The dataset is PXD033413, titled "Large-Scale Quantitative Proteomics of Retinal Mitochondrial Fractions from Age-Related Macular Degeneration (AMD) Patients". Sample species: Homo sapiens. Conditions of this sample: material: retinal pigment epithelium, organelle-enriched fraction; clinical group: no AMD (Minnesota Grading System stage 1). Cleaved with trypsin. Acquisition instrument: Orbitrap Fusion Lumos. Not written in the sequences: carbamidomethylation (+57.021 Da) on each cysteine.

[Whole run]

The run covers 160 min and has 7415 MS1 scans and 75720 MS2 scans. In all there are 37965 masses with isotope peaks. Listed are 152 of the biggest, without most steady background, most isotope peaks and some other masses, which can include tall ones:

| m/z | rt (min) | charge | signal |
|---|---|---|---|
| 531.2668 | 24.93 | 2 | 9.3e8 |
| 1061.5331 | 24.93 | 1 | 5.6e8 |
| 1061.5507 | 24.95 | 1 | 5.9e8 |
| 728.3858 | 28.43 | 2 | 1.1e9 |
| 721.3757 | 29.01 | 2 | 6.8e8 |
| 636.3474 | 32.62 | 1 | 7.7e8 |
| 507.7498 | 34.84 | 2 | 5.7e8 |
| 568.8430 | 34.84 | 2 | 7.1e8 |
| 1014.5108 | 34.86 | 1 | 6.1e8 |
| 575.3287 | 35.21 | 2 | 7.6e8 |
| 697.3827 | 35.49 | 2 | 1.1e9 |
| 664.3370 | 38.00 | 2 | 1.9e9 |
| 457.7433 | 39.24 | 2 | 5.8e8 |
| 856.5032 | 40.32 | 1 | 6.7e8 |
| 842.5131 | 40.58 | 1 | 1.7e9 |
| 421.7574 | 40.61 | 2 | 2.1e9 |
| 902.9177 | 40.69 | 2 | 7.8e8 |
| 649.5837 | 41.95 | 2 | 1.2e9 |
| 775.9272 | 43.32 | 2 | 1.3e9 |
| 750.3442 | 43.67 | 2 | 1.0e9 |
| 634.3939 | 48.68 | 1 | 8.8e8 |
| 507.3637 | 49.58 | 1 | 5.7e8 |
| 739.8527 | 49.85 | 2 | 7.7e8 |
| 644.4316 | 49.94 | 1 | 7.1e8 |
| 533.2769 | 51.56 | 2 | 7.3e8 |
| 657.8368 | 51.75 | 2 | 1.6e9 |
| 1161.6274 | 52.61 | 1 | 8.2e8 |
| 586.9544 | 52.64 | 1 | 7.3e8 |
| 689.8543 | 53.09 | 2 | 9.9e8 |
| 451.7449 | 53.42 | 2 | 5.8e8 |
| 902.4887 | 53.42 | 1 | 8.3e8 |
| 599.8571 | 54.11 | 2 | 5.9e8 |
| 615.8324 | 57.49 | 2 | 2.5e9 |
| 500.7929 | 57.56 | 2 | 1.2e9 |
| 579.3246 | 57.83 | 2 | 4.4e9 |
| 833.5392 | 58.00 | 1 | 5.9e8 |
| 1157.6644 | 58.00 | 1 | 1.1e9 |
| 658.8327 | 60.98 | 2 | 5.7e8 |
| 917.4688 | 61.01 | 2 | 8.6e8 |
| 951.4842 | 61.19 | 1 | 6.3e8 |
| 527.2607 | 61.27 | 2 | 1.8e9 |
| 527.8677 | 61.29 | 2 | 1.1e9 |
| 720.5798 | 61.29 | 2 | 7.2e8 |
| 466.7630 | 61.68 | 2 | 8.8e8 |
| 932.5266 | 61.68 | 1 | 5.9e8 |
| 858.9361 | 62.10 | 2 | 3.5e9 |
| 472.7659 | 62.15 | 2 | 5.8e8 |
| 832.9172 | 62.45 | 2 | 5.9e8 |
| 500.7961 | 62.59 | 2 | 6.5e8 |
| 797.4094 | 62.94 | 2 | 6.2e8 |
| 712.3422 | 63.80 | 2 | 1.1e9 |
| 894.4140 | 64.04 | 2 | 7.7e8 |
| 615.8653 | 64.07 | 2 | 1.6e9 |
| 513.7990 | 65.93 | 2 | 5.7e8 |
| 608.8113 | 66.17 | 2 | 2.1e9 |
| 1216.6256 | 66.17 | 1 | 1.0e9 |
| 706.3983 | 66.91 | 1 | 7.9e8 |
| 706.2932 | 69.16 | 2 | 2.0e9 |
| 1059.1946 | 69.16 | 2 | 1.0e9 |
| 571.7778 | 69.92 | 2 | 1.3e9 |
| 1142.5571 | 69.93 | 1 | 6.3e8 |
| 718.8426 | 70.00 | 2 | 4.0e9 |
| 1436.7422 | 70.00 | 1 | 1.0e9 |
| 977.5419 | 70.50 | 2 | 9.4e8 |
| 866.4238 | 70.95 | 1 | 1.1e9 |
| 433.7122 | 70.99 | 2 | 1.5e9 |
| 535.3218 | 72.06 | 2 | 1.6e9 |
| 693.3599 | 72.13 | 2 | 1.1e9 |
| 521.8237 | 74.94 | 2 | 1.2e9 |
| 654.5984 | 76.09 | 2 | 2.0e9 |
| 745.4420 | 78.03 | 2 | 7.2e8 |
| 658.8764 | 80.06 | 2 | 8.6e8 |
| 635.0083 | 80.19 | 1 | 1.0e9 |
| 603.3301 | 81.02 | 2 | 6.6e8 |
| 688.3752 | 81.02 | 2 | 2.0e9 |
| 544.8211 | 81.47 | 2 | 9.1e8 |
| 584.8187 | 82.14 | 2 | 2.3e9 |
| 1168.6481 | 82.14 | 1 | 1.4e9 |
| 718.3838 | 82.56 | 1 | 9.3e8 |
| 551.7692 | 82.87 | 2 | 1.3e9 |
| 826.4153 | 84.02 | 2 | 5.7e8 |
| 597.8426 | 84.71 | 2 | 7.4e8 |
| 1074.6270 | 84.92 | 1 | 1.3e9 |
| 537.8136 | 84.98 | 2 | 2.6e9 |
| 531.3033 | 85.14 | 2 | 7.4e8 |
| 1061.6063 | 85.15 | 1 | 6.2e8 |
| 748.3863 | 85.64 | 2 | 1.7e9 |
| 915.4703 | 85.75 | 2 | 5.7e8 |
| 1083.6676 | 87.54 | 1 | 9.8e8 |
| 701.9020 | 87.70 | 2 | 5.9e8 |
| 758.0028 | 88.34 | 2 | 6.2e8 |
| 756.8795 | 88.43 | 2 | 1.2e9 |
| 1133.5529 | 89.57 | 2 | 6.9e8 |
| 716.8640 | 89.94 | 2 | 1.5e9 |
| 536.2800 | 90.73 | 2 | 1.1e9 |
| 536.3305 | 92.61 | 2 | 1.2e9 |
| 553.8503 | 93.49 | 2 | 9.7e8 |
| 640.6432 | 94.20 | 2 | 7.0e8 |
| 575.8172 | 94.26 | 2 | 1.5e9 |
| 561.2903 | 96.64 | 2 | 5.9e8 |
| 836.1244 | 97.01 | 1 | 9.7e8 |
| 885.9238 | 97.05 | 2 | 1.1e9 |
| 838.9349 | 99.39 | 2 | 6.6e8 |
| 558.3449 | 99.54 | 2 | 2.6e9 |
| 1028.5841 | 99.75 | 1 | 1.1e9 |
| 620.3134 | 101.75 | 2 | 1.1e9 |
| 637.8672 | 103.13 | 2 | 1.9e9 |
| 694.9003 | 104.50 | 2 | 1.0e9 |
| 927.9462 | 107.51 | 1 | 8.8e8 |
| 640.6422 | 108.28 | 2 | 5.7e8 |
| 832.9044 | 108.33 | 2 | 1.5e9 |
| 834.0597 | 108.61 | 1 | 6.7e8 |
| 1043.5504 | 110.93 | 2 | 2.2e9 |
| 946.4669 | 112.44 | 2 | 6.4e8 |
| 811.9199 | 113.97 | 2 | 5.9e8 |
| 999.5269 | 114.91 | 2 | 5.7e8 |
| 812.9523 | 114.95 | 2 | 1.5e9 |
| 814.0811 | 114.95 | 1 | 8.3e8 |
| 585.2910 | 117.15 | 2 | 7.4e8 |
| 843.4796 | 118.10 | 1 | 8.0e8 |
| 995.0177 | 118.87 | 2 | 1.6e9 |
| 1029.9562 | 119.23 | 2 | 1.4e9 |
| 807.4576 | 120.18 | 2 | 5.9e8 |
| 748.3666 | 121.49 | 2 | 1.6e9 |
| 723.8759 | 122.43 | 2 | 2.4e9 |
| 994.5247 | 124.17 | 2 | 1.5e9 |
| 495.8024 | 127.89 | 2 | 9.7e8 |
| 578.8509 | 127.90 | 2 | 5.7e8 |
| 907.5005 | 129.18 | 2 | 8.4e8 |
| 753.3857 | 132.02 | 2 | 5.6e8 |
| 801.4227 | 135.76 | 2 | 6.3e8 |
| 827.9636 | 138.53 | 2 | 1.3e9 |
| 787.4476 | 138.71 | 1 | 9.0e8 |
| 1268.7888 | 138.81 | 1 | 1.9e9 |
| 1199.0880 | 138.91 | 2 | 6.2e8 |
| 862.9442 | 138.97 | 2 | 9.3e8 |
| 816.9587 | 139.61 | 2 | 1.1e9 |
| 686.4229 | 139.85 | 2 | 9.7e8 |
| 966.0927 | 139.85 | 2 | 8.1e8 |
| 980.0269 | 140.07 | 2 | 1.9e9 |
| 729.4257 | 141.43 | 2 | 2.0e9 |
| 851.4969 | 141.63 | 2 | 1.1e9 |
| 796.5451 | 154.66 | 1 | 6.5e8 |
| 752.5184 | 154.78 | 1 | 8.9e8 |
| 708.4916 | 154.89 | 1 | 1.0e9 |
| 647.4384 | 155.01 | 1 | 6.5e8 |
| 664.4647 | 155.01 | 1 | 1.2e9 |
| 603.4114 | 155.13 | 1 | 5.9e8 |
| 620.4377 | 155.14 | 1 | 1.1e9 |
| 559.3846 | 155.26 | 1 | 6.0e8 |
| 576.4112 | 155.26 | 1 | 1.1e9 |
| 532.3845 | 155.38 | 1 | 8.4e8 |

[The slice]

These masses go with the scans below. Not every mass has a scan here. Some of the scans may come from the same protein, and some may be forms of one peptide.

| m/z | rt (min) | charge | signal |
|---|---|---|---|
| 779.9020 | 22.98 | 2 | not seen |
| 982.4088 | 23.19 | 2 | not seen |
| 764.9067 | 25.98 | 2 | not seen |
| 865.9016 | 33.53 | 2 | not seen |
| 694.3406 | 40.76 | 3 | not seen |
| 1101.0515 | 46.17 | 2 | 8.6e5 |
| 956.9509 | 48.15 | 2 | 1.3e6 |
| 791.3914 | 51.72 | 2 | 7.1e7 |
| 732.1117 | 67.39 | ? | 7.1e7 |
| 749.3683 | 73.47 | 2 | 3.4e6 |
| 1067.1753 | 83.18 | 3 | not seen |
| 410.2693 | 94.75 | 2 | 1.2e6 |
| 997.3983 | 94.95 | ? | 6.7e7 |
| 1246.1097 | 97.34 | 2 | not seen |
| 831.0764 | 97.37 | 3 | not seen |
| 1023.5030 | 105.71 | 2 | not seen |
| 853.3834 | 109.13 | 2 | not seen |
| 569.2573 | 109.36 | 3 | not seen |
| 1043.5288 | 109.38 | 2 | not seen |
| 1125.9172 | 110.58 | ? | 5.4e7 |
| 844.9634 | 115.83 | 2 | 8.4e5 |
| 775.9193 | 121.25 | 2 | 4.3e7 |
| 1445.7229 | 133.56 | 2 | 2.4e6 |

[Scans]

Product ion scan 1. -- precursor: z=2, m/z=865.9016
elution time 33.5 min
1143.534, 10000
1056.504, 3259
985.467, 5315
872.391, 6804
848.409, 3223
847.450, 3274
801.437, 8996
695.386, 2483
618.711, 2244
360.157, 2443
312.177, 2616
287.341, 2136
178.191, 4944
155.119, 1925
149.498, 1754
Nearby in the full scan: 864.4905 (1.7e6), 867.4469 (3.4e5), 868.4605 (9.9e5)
Fragment assignments: [(872.391, "y7"), (985.467, "y8"), (1056.504, "y9"), (1143.534, "y10"), (360.157, "b3")]
Candidate: VMEEVSAIHTSQEDR
Reliability: 0.90
Other contenders: -

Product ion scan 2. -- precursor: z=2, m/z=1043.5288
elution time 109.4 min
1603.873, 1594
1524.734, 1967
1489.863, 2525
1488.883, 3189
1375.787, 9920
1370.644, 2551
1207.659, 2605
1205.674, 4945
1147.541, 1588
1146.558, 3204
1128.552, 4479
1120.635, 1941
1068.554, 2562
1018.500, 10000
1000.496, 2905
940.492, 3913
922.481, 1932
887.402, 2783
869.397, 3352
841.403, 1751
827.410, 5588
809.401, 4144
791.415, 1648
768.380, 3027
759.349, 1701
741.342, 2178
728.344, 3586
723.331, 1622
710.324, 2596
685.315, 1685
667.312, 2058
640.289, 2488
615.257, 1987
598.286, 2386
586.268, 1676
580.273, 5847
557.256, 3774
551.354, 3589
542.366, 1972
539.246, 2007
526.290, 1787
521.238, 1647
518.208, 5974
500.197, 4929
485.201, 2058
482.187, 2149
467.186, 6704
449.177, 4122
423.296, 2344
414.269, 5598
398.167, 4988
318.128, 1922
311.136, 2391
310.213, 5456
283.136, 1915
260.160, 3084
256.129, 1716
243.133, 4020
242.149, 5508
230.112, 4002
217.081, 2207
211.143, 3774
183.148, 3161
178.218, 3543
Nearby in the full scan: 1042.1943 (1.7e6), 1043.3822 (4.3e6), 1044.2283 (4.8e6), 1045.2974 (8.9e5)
Fragment assignments: [(260.160, "y2"), (1018.500, "y10"), (1146.558, "y11"), (518.208, "b5"), (615.257, "b6"), (728.344, "b7"), (827.410, "b8"), (940.492, "b9"), (1068.554, "b10"), (242.149, "y2-18"), (243.133, "y2-17"), (1000.496, "y10-18"), (1128.552, "y11-18"), (500.197, "b5-18"), (710.324, "b7-18"), (809.401, "b8-18"), (922.481, "b9-18"), (230.112, "internal ASA"), (256.129, "internal PAS"), (310.213, "internal PIV"), (318.128, "internal TDT"), (423.296, "internal PIVI"), (551.354, "internal PIVIQ"), (557.256, "internal PASATE")]
Candidate: EATDTPIVIQPASATETTQL
Reliability: 0.90
Other contenders: -

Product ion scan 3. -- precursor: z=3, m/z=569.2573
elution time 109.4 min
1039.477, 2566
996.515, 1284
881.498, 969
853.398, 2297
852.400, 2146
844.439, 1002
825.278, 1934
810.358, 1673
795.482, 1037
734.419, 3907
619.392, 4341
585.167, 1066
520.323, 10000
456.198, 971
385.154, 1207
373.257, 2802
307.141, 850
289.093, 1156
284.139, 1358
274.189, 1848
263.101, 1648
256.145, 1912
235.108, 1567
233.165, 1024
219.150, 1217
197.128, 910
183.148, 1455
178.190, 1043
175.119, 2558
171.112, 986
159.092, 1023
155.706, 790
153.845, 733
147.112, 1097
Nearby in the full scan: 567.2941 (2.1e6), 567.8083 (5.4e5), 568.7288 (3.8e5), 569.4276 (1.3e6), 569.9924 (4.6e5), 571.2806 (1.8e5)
Fragment assignments: [(175.119, "y1"), (274.189, "y2"), (373.257, "y3"), (520.323, "y4"), (619.392, "y5"), (734.419, "y6"), (996.515, "y8"), (825.278, "b8"), (235.108, "internal DF-28"), (263.101, "internal DF")]
Candidate: NACGSGYDFDVFVVR
Reliability: 0.99
Other contenders: -

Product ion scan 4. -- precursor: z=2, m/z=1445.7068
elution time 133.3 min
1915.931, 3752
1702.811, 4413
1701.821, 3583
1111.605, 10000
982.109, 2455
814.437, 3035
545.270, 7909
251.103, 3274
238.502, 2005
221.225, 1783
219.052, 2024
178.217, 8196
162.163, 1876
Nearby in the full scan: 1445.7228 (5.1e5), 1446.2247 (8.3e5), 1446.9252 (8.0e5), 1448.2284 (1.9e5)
Fragment assignments: [(545.270, "y5"), (814.437, "y8"), (1111.605, "y11"), (251.103, "b2")]
Candidate: SYVSEPELATLSGDMAQPSLGLVGPESR
Reliability: 0.60
Other contenders: -

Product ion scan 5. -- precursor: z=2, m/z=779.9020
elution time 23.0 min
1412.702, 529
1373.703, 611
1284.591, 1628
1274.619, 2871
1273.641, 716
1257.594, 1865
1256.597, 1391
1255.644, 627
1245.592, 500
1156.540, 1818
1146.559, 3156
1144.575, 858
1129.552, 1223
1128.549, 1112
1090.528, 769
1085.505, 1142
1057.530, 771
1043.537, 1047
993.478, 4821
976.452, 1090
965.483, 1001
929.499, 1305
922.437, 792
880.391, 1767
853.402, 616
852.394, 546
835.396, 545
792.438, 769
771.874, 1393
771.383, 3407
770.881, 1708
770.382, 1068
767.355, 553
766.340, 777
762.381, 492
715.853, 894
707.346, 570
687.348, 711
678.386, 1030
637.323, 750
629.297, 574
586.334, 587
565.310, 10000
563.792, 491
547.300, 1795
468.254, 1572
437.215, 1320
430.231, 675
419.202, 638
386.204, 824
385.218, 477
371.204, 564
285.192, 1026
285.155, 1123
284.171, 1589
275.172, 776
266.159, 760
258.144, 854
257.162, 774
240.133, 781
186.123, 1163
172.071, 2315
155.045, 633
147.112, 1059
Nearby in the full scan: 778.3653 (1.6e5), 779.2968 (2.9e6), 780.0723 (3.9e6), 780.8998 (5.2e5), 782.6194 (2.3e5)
Fragment assignments: [(147.112, "y1"), (430.231, "y4"), (586.334, "y5"), (929.499, "y8"), (1146.559, "y10"), (1274.619, "y11"), (1373.703, "y12"), (687.348, "y12^2"), (186.123, "b2"), (285.192, "b3"), (1412.702, "b13"), (258.144, "y2-18"), (1128.549, "y10-18"), (1129.552, "y10-17"), (1256.597, "y11-18"), (1257.594, "y11-17"), (629.297, "y11-17^2"), (771.383, "precursor-17^2")]
Candidate: GKVQGCETLRPGEK
Reliability: 0.99
Other contenders: -
Further peaks fit a co-eluting peptide: GNIETNHNLPPSHK (2+), giving b2 172.071, y2 284.171, b3 285.155, y3 371.204, y4 468.254, y5 565.310, y7 792.438, b8 880.391, b9 993.478, y9 1043.537, b10 1090.528

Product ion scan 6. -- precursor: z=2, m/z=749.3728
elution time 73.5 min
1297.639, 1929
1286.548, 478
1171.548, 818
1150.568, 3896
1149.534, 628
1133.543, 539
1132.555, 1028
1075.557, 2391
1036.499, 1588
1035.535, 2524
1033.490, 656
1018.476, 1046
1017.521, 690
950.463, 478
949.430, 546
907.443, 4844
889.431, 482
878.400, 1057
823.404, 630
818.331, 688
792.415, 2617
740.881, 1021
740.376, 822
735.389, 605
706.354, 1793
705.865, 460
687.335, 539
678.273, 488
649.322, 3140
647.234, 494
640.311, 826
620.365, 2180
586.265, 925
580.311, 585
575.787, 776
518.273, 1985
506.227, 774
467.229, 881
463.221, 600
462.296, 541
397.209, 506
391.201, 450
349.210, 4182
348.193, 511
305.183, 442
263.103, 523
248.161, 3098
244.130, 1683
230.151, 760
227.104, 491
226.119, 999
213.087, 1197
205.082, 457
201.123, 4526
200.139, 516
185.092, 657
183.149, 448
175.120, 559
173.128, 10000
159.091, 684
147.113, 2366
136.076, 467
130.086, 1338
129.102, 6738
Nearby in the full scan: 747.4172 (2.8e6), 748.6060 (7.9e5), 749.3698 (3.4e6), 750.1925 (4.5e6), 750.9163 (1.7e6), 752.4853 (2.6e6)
Fragment assignments: [(147.113, "y1"), (248.161, "y2"), (349.210, "y3"), (462.296, "y4"), (620.365, "y6"), (735.389, "y7"), (792.415, "y8"), (907.443, "y9"), (1035.535, "y10"), (518.273, "y10^2"), (1150.568, "y11"), (575.787, "y11^2"), (1297.639, "y12"), (649.322, "y12^2"), (705.865, "y13^2"), (201.123, "b2"), (348.193, "b3"), (463.221, "b4"), (706.354, "b6"), (878.400, "b8"), (129.102, "y1-18"), (130.086, "y1-17"), (230.151, "y2-18"), (889.431, "y9-18"), (1017.521, "y10-18"), (1132.555, "y11-18"), (1133.543, "y11-17"), (640.311, "y12-18^2"), (173.128, "a2"), (740.376, "precursor-18^2"), (244.130, "internal DK"), (263.103, "internal FD"), (391.201, "internal FDK"), (506.227, "internal FDKD"), (740.881, "precursor-18^2 M+1")]
Candidate: SLFDKDGDGTITTK
Reliability: 0.99
Other contenders: -

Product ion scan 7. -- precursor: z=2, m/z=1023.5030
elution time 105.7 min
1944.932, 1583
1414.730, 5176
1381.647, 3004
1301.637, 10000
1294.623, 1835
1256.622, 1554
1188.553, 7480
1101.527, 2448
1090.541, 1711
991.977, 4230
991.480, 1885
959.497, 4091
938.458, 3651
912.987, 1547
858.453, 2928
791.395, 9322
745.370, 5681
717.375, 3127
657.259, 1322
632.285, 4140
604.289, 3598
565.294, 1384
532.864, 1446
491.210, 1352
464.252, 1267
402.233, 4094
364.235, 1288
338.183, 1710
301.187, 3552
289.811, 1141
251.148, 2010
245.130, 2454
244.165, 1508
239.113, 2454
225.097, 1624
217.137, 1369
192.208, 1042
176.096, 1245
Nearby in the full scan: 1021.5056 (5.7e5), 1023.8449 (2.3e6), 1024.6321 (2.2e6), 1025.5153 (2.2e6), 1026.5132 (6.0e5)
Fragment assignments: [(244.165, "y2"), (301.187, "y3"), (402.233, "y4"), (565.294, "y5"), (791.395, "y7"), (938.458, "y8"), (1101.527, "y9"), (1188.553, "y10"), (1301.637, "y11"), (1414.730, "y12"), (245.130, "b2"), (632.285, "b5"), (745.370, "b6"), (858.453, "b7"), (1090.541, "b9-18"), (217.137, "a2"), (604.289, "a5"), (717.375, "a6"), (225.097, "internal SH"), (251.148, "internal HL"), (338.183, "internal SHL"), (364.235, "internal HLI"), (491.210, "internal PEYT")]
Candidate: IMYSHLISYFPEYTGPK
Reliability: 0.99
Other contenders: -

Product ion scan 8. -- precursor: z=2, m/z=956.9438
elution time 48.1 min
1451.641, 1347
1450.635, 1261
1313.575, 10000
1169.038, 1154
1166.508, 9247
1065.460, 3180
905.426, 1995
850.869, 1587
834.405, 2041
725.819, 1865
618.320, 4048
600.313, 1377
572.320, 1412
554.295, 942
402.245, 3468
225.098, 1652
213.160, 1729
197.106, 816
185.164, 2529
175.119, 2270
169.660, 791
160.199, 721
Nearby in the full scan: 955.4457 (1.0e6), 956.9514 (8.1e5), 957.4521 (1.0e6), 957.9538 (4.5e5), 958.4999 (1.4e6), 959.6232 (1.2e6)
Fragment assignments: [(175.119, "y1"), (402.245, "y3"), (618.320, "y5"), (905.426, "y8"), (1065.460, "y9"), (1166.508, "y10"), (1313.575, "y11"), (1450.635, "y12"), (725.819, "y12^2"), (850.869, "y14^2"), (213.160, "b2"), (600.313, "b5"), (185.164, "a2"), (572.320, "a5"), (225.098, "internal SH"), (1451.641, "y12 M+1")]
Candidate: VIYSHFTCATDTDNIR
Reliability: 0.99
Other contenders: -

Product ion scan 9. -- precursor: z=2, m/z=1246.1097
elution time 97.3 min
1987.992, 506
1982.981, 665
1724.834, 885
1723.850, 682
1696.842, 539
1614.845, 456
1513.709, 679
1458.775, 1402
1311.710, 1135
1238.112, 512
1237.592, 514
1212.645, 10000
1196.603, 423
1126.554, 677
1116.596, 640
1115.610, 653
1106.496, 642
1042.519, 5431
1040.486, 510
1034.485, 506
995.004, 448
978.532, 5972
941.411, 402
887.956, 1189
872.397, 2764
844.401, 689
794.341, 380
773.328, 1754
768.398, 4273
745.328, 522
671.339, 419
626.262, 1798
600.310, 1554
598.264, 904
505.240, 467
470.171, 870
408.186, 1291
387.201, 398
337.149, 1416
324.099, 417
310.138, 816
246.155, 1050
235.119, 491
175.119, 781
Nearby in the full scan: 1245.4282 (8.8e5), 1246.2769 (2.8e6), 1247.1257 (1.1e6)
Fragment assignments: [(175.119, "y1"), (246.155, "y2"), (600.310, "y6"), (671.339, "y7"), (768.398, "y8"), (978.532, "y10"), (1115.610, "y11"), (1212.645, "y12"), (1311.710, "y13"), (1458.775, "y14"), (1614.845, "y16"), (887.956, "y17^2"), (1042.519, "y20^2"), (1126.554, "y22^2"), (337.149, "b3"), (408.186, "b4"), (505.240, "b5"), (1513.709, "b14"), (1723.850, "b16"), (1237.592, "precursor-17^2"), (235.119, "internal PH"), (310.138, "internal PPD"), (470.171, "internal PPDC"), (626.262, "internal PPDCGV")]
Candidate: [Gln->pyro-Glu]-QQPAPPDCGVFVPHPLPAPAGEAR
Reliability: 0.99
Other contenders: -

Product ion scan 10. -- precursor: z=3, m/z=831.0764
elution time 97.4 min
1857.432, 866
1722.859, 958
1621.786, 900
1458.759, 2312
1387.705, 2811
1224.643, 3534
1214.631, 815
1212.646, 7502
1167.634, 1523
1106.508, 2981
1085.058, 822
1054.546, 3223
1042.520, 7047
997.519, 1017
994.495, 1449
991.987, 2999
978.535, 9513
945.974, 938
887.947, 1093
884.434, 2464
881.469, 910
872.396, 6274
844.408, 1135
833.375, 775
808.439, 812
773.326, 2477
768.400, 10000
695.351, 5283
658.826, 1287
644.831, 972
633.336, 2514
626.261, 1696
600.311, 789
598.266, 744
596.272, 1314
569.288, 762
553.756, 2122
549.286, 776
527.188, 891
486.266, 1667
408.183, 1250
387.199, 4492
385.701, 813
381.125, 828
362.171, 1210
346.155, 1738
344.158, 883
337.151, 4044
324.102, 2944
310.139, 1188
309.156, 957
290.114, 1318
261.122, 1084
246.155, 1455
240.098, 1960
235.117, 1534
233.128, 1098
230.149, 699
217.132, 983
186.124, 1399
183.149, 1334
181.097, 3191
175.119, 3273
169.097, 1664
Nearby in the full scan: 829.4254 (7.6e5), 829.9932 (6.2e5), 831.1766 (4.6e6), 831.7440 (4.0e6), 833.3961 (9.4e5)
The same neutral mass as scan 9, in a different charge state and at about the same time. Recurring here: scan 9's y2, y6, y8, y10, y12, y14, y17^2 and y20^2.
Fragment assignments: [(175.119, "y1"), (246.155, "y2"), (600.311, "y6"), (768.400, "y8"), (881.469, "y9"), (978.535, "y10"), (1212.646, "y12"), (1458.759, "y14"), (887.947, "y17^2"), (1042.520, "y20^2"), (240.098, "b2"), (337.151, "b3"), (408.183, "b4"), (549.286, "y11-18^2"), (309.156, "a3"), (310.139, "internal PPD"), (527.188, "internal PPDCG"), (626.261, "internal PPDCGV")]
Candidate: [Gln->pyro-Glu]-QQPAPPDCGVFVPHPLPAPAGEAR
Reliability: 0.99
Other contenders: -
Further peaks fit a co-eluting peptide: YCGKPYTYAYGLGLNHFVPDR (3+), giving b2 324.102, b3 381.125, y3 387.199, y4 486.266, y5 633.336, y7 884.434, y8 997.519, y9 1054.546, y11 1224.643, y12 1387.705, y15 1722.859

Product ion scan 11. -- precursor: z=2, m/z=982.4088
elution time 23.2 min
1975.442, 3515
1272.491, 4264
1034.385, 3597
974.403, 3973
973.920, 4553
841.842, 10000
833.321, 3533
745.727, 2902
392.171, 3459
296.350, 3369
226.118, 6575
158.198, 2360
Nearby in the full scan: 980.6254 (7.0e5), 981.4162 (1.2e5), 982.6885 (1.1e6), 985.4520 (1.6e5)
Fragment assignments: [(392.171, "y3"), (1034.385, "y8"), (1272.491, "y10"), (841.842, "y14^2"), (833.321, "y14-17^2"), (226.118, "internal PQ")]
Candidate: [Gln->pyro-Glu]-QAVPQANHTESCHECGR
Reliability: 0.90
Other contenders: -

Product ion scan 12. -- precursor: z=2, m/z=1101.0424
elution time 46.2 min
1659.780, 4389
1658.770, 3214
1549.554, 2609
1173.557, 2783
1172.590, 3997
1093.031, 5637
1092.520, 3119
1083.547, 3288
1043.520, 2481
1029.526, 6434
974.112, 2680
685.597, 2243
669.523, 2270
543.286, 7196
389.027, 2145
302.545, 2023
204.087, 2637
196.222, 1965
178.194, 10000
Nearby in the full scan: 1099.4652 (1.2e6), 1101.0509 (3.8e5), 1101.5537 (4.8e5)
Fragment assignments: [(543.286, "y5"), (1043.520, "y9"), (1172.590, "y10"), (1029.526, "b9"), (1658.770, "b14"), (1092.520, "precursor-17^2"), (1093.031, "precursor-17^2 M+1"), (1659.780, "b14 M+1")]
Candidate: LVSSLREEDEYSIHPPSSR
Reliability: 0.60
Other contenders: -

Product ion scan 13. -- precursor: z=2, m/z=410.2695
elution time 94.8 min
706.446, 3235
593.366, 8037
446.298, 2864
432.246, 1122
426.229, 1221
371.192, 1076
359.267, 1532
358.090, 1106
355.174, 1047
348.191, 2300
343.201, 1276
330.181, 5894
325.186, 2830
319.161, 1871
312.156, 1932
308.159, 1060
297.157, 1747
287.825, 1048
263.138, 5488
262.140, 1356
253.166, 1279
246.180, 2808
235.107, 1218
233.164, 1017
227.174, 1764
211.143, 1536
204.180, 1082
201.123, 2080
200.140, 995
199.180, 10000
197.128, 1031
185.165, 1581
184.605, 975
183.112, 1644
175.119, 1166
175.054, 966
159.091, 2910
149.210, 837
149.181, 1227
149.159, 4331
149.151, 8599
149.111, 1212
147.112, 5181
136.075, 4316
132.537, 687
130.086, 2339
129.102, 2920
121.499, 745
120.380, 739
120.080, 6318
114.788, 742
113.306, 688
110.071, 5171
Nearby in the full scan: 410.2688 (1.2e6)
Fragment assignments: [(147.112, "y1"), (246.180, "y2"), (359.267, "y3"), (446.298, "y4"), (593.366, "y5"), (706.446, "y6"), (227.174, "b2"), (129.102, "y1-18"), (130.086, "y1-17"), (199.180, "a2"), (330.181, "internal LFS-18"), (348.191, "internal LFS"), (120.080, "imm F")]
Candidate: LLFSLVK
Reliability: 0.99
Other contenders: -

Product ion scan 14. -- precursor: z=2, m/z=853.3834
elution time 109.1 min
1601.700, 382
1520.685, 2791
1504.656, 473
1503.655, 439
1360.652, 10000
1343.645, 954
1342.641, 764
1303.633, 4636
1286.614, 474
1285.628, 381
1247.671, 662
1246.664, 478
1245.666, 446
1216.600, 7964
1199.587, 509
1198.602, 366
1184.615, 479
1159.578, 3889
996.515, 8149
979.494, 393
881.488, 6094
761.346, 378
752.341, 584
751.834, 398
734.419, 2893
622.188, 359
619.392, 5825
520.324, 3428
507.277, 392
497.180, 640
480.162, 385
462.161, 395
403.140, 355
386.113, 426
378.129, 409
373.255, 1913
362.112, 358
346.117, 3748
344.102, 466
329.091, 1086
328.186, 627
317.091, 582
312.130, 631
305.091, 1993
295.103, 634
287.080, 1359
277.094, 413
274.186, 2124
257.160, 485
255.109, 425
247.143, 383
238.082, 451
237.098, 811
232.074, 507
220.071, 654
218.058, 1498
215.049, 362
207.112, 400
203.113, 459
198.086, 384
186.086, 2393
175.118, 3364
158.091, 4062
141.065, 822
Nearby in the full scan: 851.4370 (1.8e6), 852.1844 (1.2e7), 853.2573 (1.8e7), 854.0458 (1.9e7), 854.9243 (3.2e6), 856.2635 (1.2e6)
Same neutral mass as scan 3, in a different charge state and at about the same time. Recurring here: that scan's y1, y2, y3, y4, y5, y6 and y8.
Fragment assignments: [(175.118, "y1"), (274.186, "y2"), (373.255, "y3"), (520.324, "y4"), (619.392, "y5"), (734.419, "y6"), (881.488, "y7"), (996.515, "y8"), (1159.578, "y9"), (1216.600, "y10"), (1303.633, "y11"), (1360.652, "y12"), (1520.685, "y13"), (186.086, "b2"), (346.117, "b3"), (403.140, "b4"), (257.160, "y2-17"), (979.494, "y8-17"), (1285.628, "y11-18"), (1286.614, "y11-17"), (1342.641, "y12-18"), (1503.655, "y13-17"), (751.834, "y13-18^2"), (329.091, "b3-17"), (386.113, "b4-17"), (158.091, "a2"), (218.058, "internal CG"), (232.074, "internal AC"), (247.143, "internal VF"), (287.080, "internal CGS-18"), (305.091, "internal CGS"), (362.112, "internal CGSG"), (378.129, "internal DFD"), (752.341, "y13-18^2 M+1"), (1343.645, "y12-18 M+1"), (1504.656, "y13-17 M+1")]
Candidate: NACGSGYDFDVFVVR
Reliability: 0.99
Other contenders: -

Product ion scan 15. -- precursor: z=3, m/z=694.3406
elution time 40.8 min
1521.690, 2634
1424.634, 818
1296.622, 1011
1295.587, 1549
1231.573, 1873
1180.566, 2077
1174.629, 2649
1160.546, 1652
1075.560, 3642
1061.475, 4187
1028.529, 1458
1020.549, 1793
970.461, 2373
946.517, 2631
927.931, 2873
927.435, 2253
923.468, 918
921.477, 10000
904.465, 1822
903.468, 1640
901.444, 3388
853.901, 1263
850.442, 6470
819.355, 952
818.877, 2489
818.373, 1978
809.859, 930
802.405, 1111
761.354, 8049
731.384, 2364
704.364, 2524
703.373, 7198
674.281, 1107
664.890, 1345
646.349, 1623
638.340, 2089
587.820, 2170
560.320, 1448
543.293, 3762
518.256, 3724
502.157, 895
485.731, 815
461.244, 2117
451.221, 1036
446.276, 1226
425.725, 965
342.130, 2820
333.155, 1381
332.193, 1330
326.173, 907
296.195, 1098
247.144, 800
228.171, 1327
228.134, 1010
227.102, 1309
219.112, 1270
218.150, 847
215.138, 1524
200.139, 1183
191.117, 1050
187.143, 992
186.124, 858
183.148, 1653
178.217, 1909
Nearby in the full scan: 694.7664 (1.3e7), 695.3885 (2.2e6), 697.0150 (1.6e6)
Fragment assignments: [(218.150, "y2"), (332.193, "y3"), (461.244, "y4"), (518.256, "y5"), (646.349, "y6"), (703.373, "y7"), (850.442, "y8"), (425.725, "y8^2"), (921.477, "y9"), (1020.549, "y10"), (1180.566, "y11"), (1295.587, "y12"), (1424.634, "y13"), (1521.690, "y14"), (761.354, "y14^2"), (818.373, "y15^2"), (853.901, "y16^2"), (927.435, "y17^2"), (228.171, "b2"), (446.276, "b4"), (560.320, "b5"), (901.444, "b8"), (451.221, "b8^2"), (1061.475, "b9"), (1160.546, "b10"), (1231.573, "b11"), (200.139, "y2-18"), (903.468, "y9-18"), (904.465, "y9-17"), (809.859, "y15-17^2"), (543.293, "b5-17"), (186.124, "internal GK"), (191.117, "internal FA-28"), (219.112, "internal FA"), (227.102, "internal PE"), (247.144, "internal VF"), (333.155, "internal FAN"), (342.130, "internal PED"), (502.157, "internal PEDC"), (818.877, "y15^2 M+1"), (927.931, "y17^2 M+1")]
Candidate: KVFANPEDCVAFGKGENAK
Reliability: 0.99
Other contenders: -

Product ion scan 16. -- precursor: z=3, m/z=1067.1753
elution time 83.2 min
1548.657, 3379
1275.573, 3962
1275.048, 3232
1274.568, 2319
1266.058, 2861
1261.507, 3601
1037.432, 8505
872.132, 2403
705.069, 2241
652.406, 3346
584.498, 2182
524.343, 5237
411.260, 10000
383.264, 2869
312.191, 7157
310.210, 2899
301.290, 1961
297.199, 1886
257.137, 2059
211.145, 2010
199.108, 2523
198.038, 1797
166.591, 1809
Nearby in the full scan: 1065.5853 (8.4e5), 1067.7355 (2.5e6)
Fragment assignments: [(1037.432, "y9"), (1261.507, "y11"), (1548.657, "y14"), (1274.568, "y24^2"), (199.108, "b2"), (312.191, "b3"), (411.260, "b4"), (524.343, "b5"), (652.406, "b6"), (1266.058, "y24-17^2"), (383.264, "a4"), (211.145, "internal PI"), (310.210, "internal PIV")]
Candidate: TPIVIQPASATETTQLTADSHPSYHTDGFN
Reliability: 0.90
Other contenders: -

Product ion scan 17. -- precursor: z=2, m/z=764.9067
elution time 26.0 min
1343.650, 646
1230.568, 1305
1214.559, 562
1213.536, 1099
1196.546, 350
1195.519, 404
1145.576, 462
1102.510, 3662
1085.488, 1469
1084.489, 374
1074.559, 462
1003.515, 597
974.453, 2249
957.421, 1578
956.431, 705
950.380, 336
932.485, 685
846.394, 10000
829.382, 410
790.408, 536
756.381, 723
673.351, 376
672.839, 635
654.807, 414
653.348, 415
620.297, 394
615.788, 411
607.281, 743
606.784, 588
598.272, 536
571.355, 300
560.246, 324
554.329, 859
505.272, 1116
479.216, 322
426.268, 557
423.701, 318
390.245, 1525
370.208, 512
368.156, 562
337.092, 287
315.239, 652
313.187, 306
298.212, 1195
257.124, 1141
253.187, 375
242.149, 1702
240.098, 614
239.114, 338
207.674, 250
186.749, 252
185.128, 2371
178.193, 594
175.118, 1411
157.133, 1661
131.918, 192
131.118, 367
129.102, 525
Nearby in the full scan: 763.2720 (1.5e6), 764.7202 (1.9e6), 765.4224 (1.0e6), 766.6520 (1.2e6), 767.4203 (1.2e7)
Fragment assignments: [(175.118, "y1"), (653.348, "y6"), (790.408, "y7"), (932.485, "y9"), (1003.515, "y10"), (1074.559, "y11"), (1145.576, "y12"), (672.839, "y14^2"), (185.128, "b2"), (157.133, "a2"), (756.381, "precursor-17^2")]
Candidate: LAAQAAAAAHAAQAHR
Reliability: 0.99
Other contenders: -

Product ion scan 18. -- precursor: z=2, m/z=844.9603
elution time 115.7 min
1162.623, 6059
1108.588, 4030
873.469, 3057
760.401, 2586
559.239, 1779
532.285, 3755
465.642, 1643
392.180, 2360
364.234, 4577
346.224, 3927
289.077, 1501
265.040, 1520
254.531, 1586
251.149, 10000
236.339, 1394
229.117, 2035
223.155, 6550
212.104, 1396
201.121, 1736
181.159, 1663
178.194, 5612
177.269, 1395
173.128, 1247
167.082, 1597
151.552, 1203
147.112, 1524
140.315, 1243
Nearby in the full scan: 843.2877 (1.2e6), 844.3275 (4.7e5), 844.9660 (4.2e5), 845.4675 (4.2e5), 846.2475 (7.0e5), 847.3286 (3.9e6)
Fragment assignments: [(147.112, "y1"), (1162.623, "y10"), (251.149, "b2"), (364.234, "b3"), (346.224, "b3-18"), (223.155, "a2"), (173.128, "internal VT-28"), (201.121, "internal VT")]
Candidate: HLLYPVTVNMLFNK
Reliability: 0.90
Other contenders: -

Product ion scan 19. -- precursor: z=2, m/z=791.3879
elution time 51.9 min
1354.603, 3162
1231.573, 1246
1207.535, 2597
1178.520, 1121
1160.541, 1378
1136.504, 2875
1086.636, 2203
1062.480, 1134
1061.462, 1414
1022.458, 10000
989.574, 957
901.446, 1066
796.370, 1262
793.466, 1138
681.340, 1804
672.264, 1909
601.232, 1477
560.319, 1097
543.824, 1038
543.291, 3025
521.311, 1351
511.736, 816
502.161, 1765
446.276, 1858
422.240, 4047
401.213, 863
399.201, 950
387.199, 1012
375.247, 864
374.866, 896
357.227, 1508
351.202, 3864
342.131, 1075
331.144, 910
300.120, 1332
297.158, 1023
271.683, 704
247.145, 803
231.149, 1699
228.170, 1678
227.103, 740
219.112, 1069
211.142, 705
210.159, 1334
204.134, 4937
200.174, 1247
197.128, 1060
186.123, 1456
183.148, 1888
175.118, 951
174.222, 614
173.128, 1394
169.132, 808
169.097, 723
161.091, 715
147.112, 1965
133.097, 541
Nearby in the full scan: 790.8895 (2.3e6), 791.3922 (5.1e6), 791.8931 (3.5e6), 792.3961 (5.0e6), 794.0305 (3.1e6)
Relative to scan 15, the neutral mass is about 499.24 Da lighter. Shared peaks include scan 15's b2, b4, b5, b8, b9, b10 and b11. Shifted by that mass: that scan's y6 to 147.112 (y1 here), y7 to 204.134 (y2 here), y8 to 351.202 (y3 here), y9 to 422.240 (y4 here), y10 to 521.311 (y5 here).
Fragment assignments: [(147.112, "y1"), (204.134, "y2"), (351.202, "y3"), (422.240, "y4"), (521.311, "y5"), (681.340, "y6"), (796.370, "y7"), (1022.458, "y9"), (511.736, "y9^2"), (1136.504, "y10"), (1207.535, "y11"), (1354.603, "y12"), (228.170, "b2"), (446.276, "b4"), (560.319, "b5"), (901.446, "b8"), (1061.462, "b9"), (1160.541, "b10"), (1231.573, "b11"), (186.123, "y2-18"), (210.159, "b2-18"), (211.142, "b2-17"), (357.227, "b3-18"), (543.291, "b5-17"), (200.174, "a2"), (219.112, "internal FA"), (227.103, "internal PE"), (247.145, "internal VF"), (331.144, "internal CVA"), (342.131, "internal PED"), (502.161, "internal PEDC"), (601.232, "internal PEDCV"), (672.264, "internal PEDCVA")]
Candidate: KVFANPEDCVAFGK
Reliability: 0.99
Other contenders: -

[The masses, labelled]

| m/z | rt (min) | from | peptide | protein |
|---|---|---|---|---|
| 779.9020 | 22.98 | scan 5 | GKVQGCETLRPGEK | SEMA4A |
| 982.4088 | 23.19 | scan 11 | [Gln->pyro-Glu]-QAVPQANHTESCHECGR | PLEKHA7 |
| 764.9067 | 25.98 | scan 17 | LAAQAAAAAHAAQAHR | PI4K2A |
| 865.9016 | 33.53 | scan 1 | VMEEVSAIHTSQEDR | APC |
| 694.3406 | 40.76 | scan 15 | KVFANPEDCVAFGKGENAK | MGST1 |
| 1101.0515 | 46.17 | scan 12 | LVSSLREEDEYSIHPPSSR (uncertain) | PEX12, if the peptide is right |
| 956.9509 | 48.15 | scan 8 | VIYSHFTCATDTDNIR | GNA14 |
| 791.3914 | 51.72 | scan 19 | KVFANPEDCVAFGK | MGST1 |
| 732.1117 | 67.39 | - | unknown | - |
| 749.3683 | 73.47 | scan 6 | SLFDKDGDGTITTK | CALM1 |
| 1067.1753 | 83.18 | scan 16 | TPIVIQPASATETTQLTADSHPSYHTDGFN | DNAJC5 |
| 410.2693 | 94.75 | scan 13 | LLFSLVK | CUL9 |
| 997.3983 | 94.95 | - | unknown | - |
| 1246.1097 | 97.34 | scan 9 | [Gln->pyro-Glu]-QQPAPPDCGVFVPHPLPAPAGEAR | CRYBG1 |
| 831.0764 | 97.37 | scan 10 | [Gln->pyro-Glu]-QQPAPPDCGVFVPHPLPAPAGEAR | CRYBG1 |
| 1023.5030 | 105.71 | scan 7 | IMYSHLISYFPEYTGPK | GNA14 |
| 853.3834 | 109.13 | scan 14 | NACGSGYDFDVFVVR | NDUFV1 |
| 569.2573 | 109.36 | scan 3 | NACGSGYDFDVFVVR | NDUFV1 |
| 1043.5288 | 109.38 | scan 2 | EATDTPIVIQPASATETTQL | DNAJC5 |
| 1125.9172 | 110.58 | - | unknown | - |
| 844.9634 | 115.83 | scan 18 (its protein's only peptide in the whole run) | HLLYPVTVNMLFNK | CYP39A1 (rests on one peptide) |
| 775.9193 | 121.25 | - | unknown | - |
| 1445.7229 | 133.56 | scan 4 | SYVSEPELATLSGDMAQPSLGLVGPESR (uncertain) | PLEKHA7, if the peptide is right |

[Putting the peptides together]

- Scans 2 and 16: 2 peptides of DnaJ homolog subfamily C member 5 (DNAJC5, Q9H3Z4). These scans cover residues 165-198 of its 198 residues.
- Scans 7 and 8: 2 peptides of Guanine nucleotide-binding protein subunit alpha-14 (GNA14, O95837). These scans cover residues 279-295 and 319-334 of its 355 residues.
- Scans 15 and 19: 2 peptides of Microsomal glutathione S-transferase 1 (MGST1, P10620). These scans cover residues 42-60 of its 155 residues.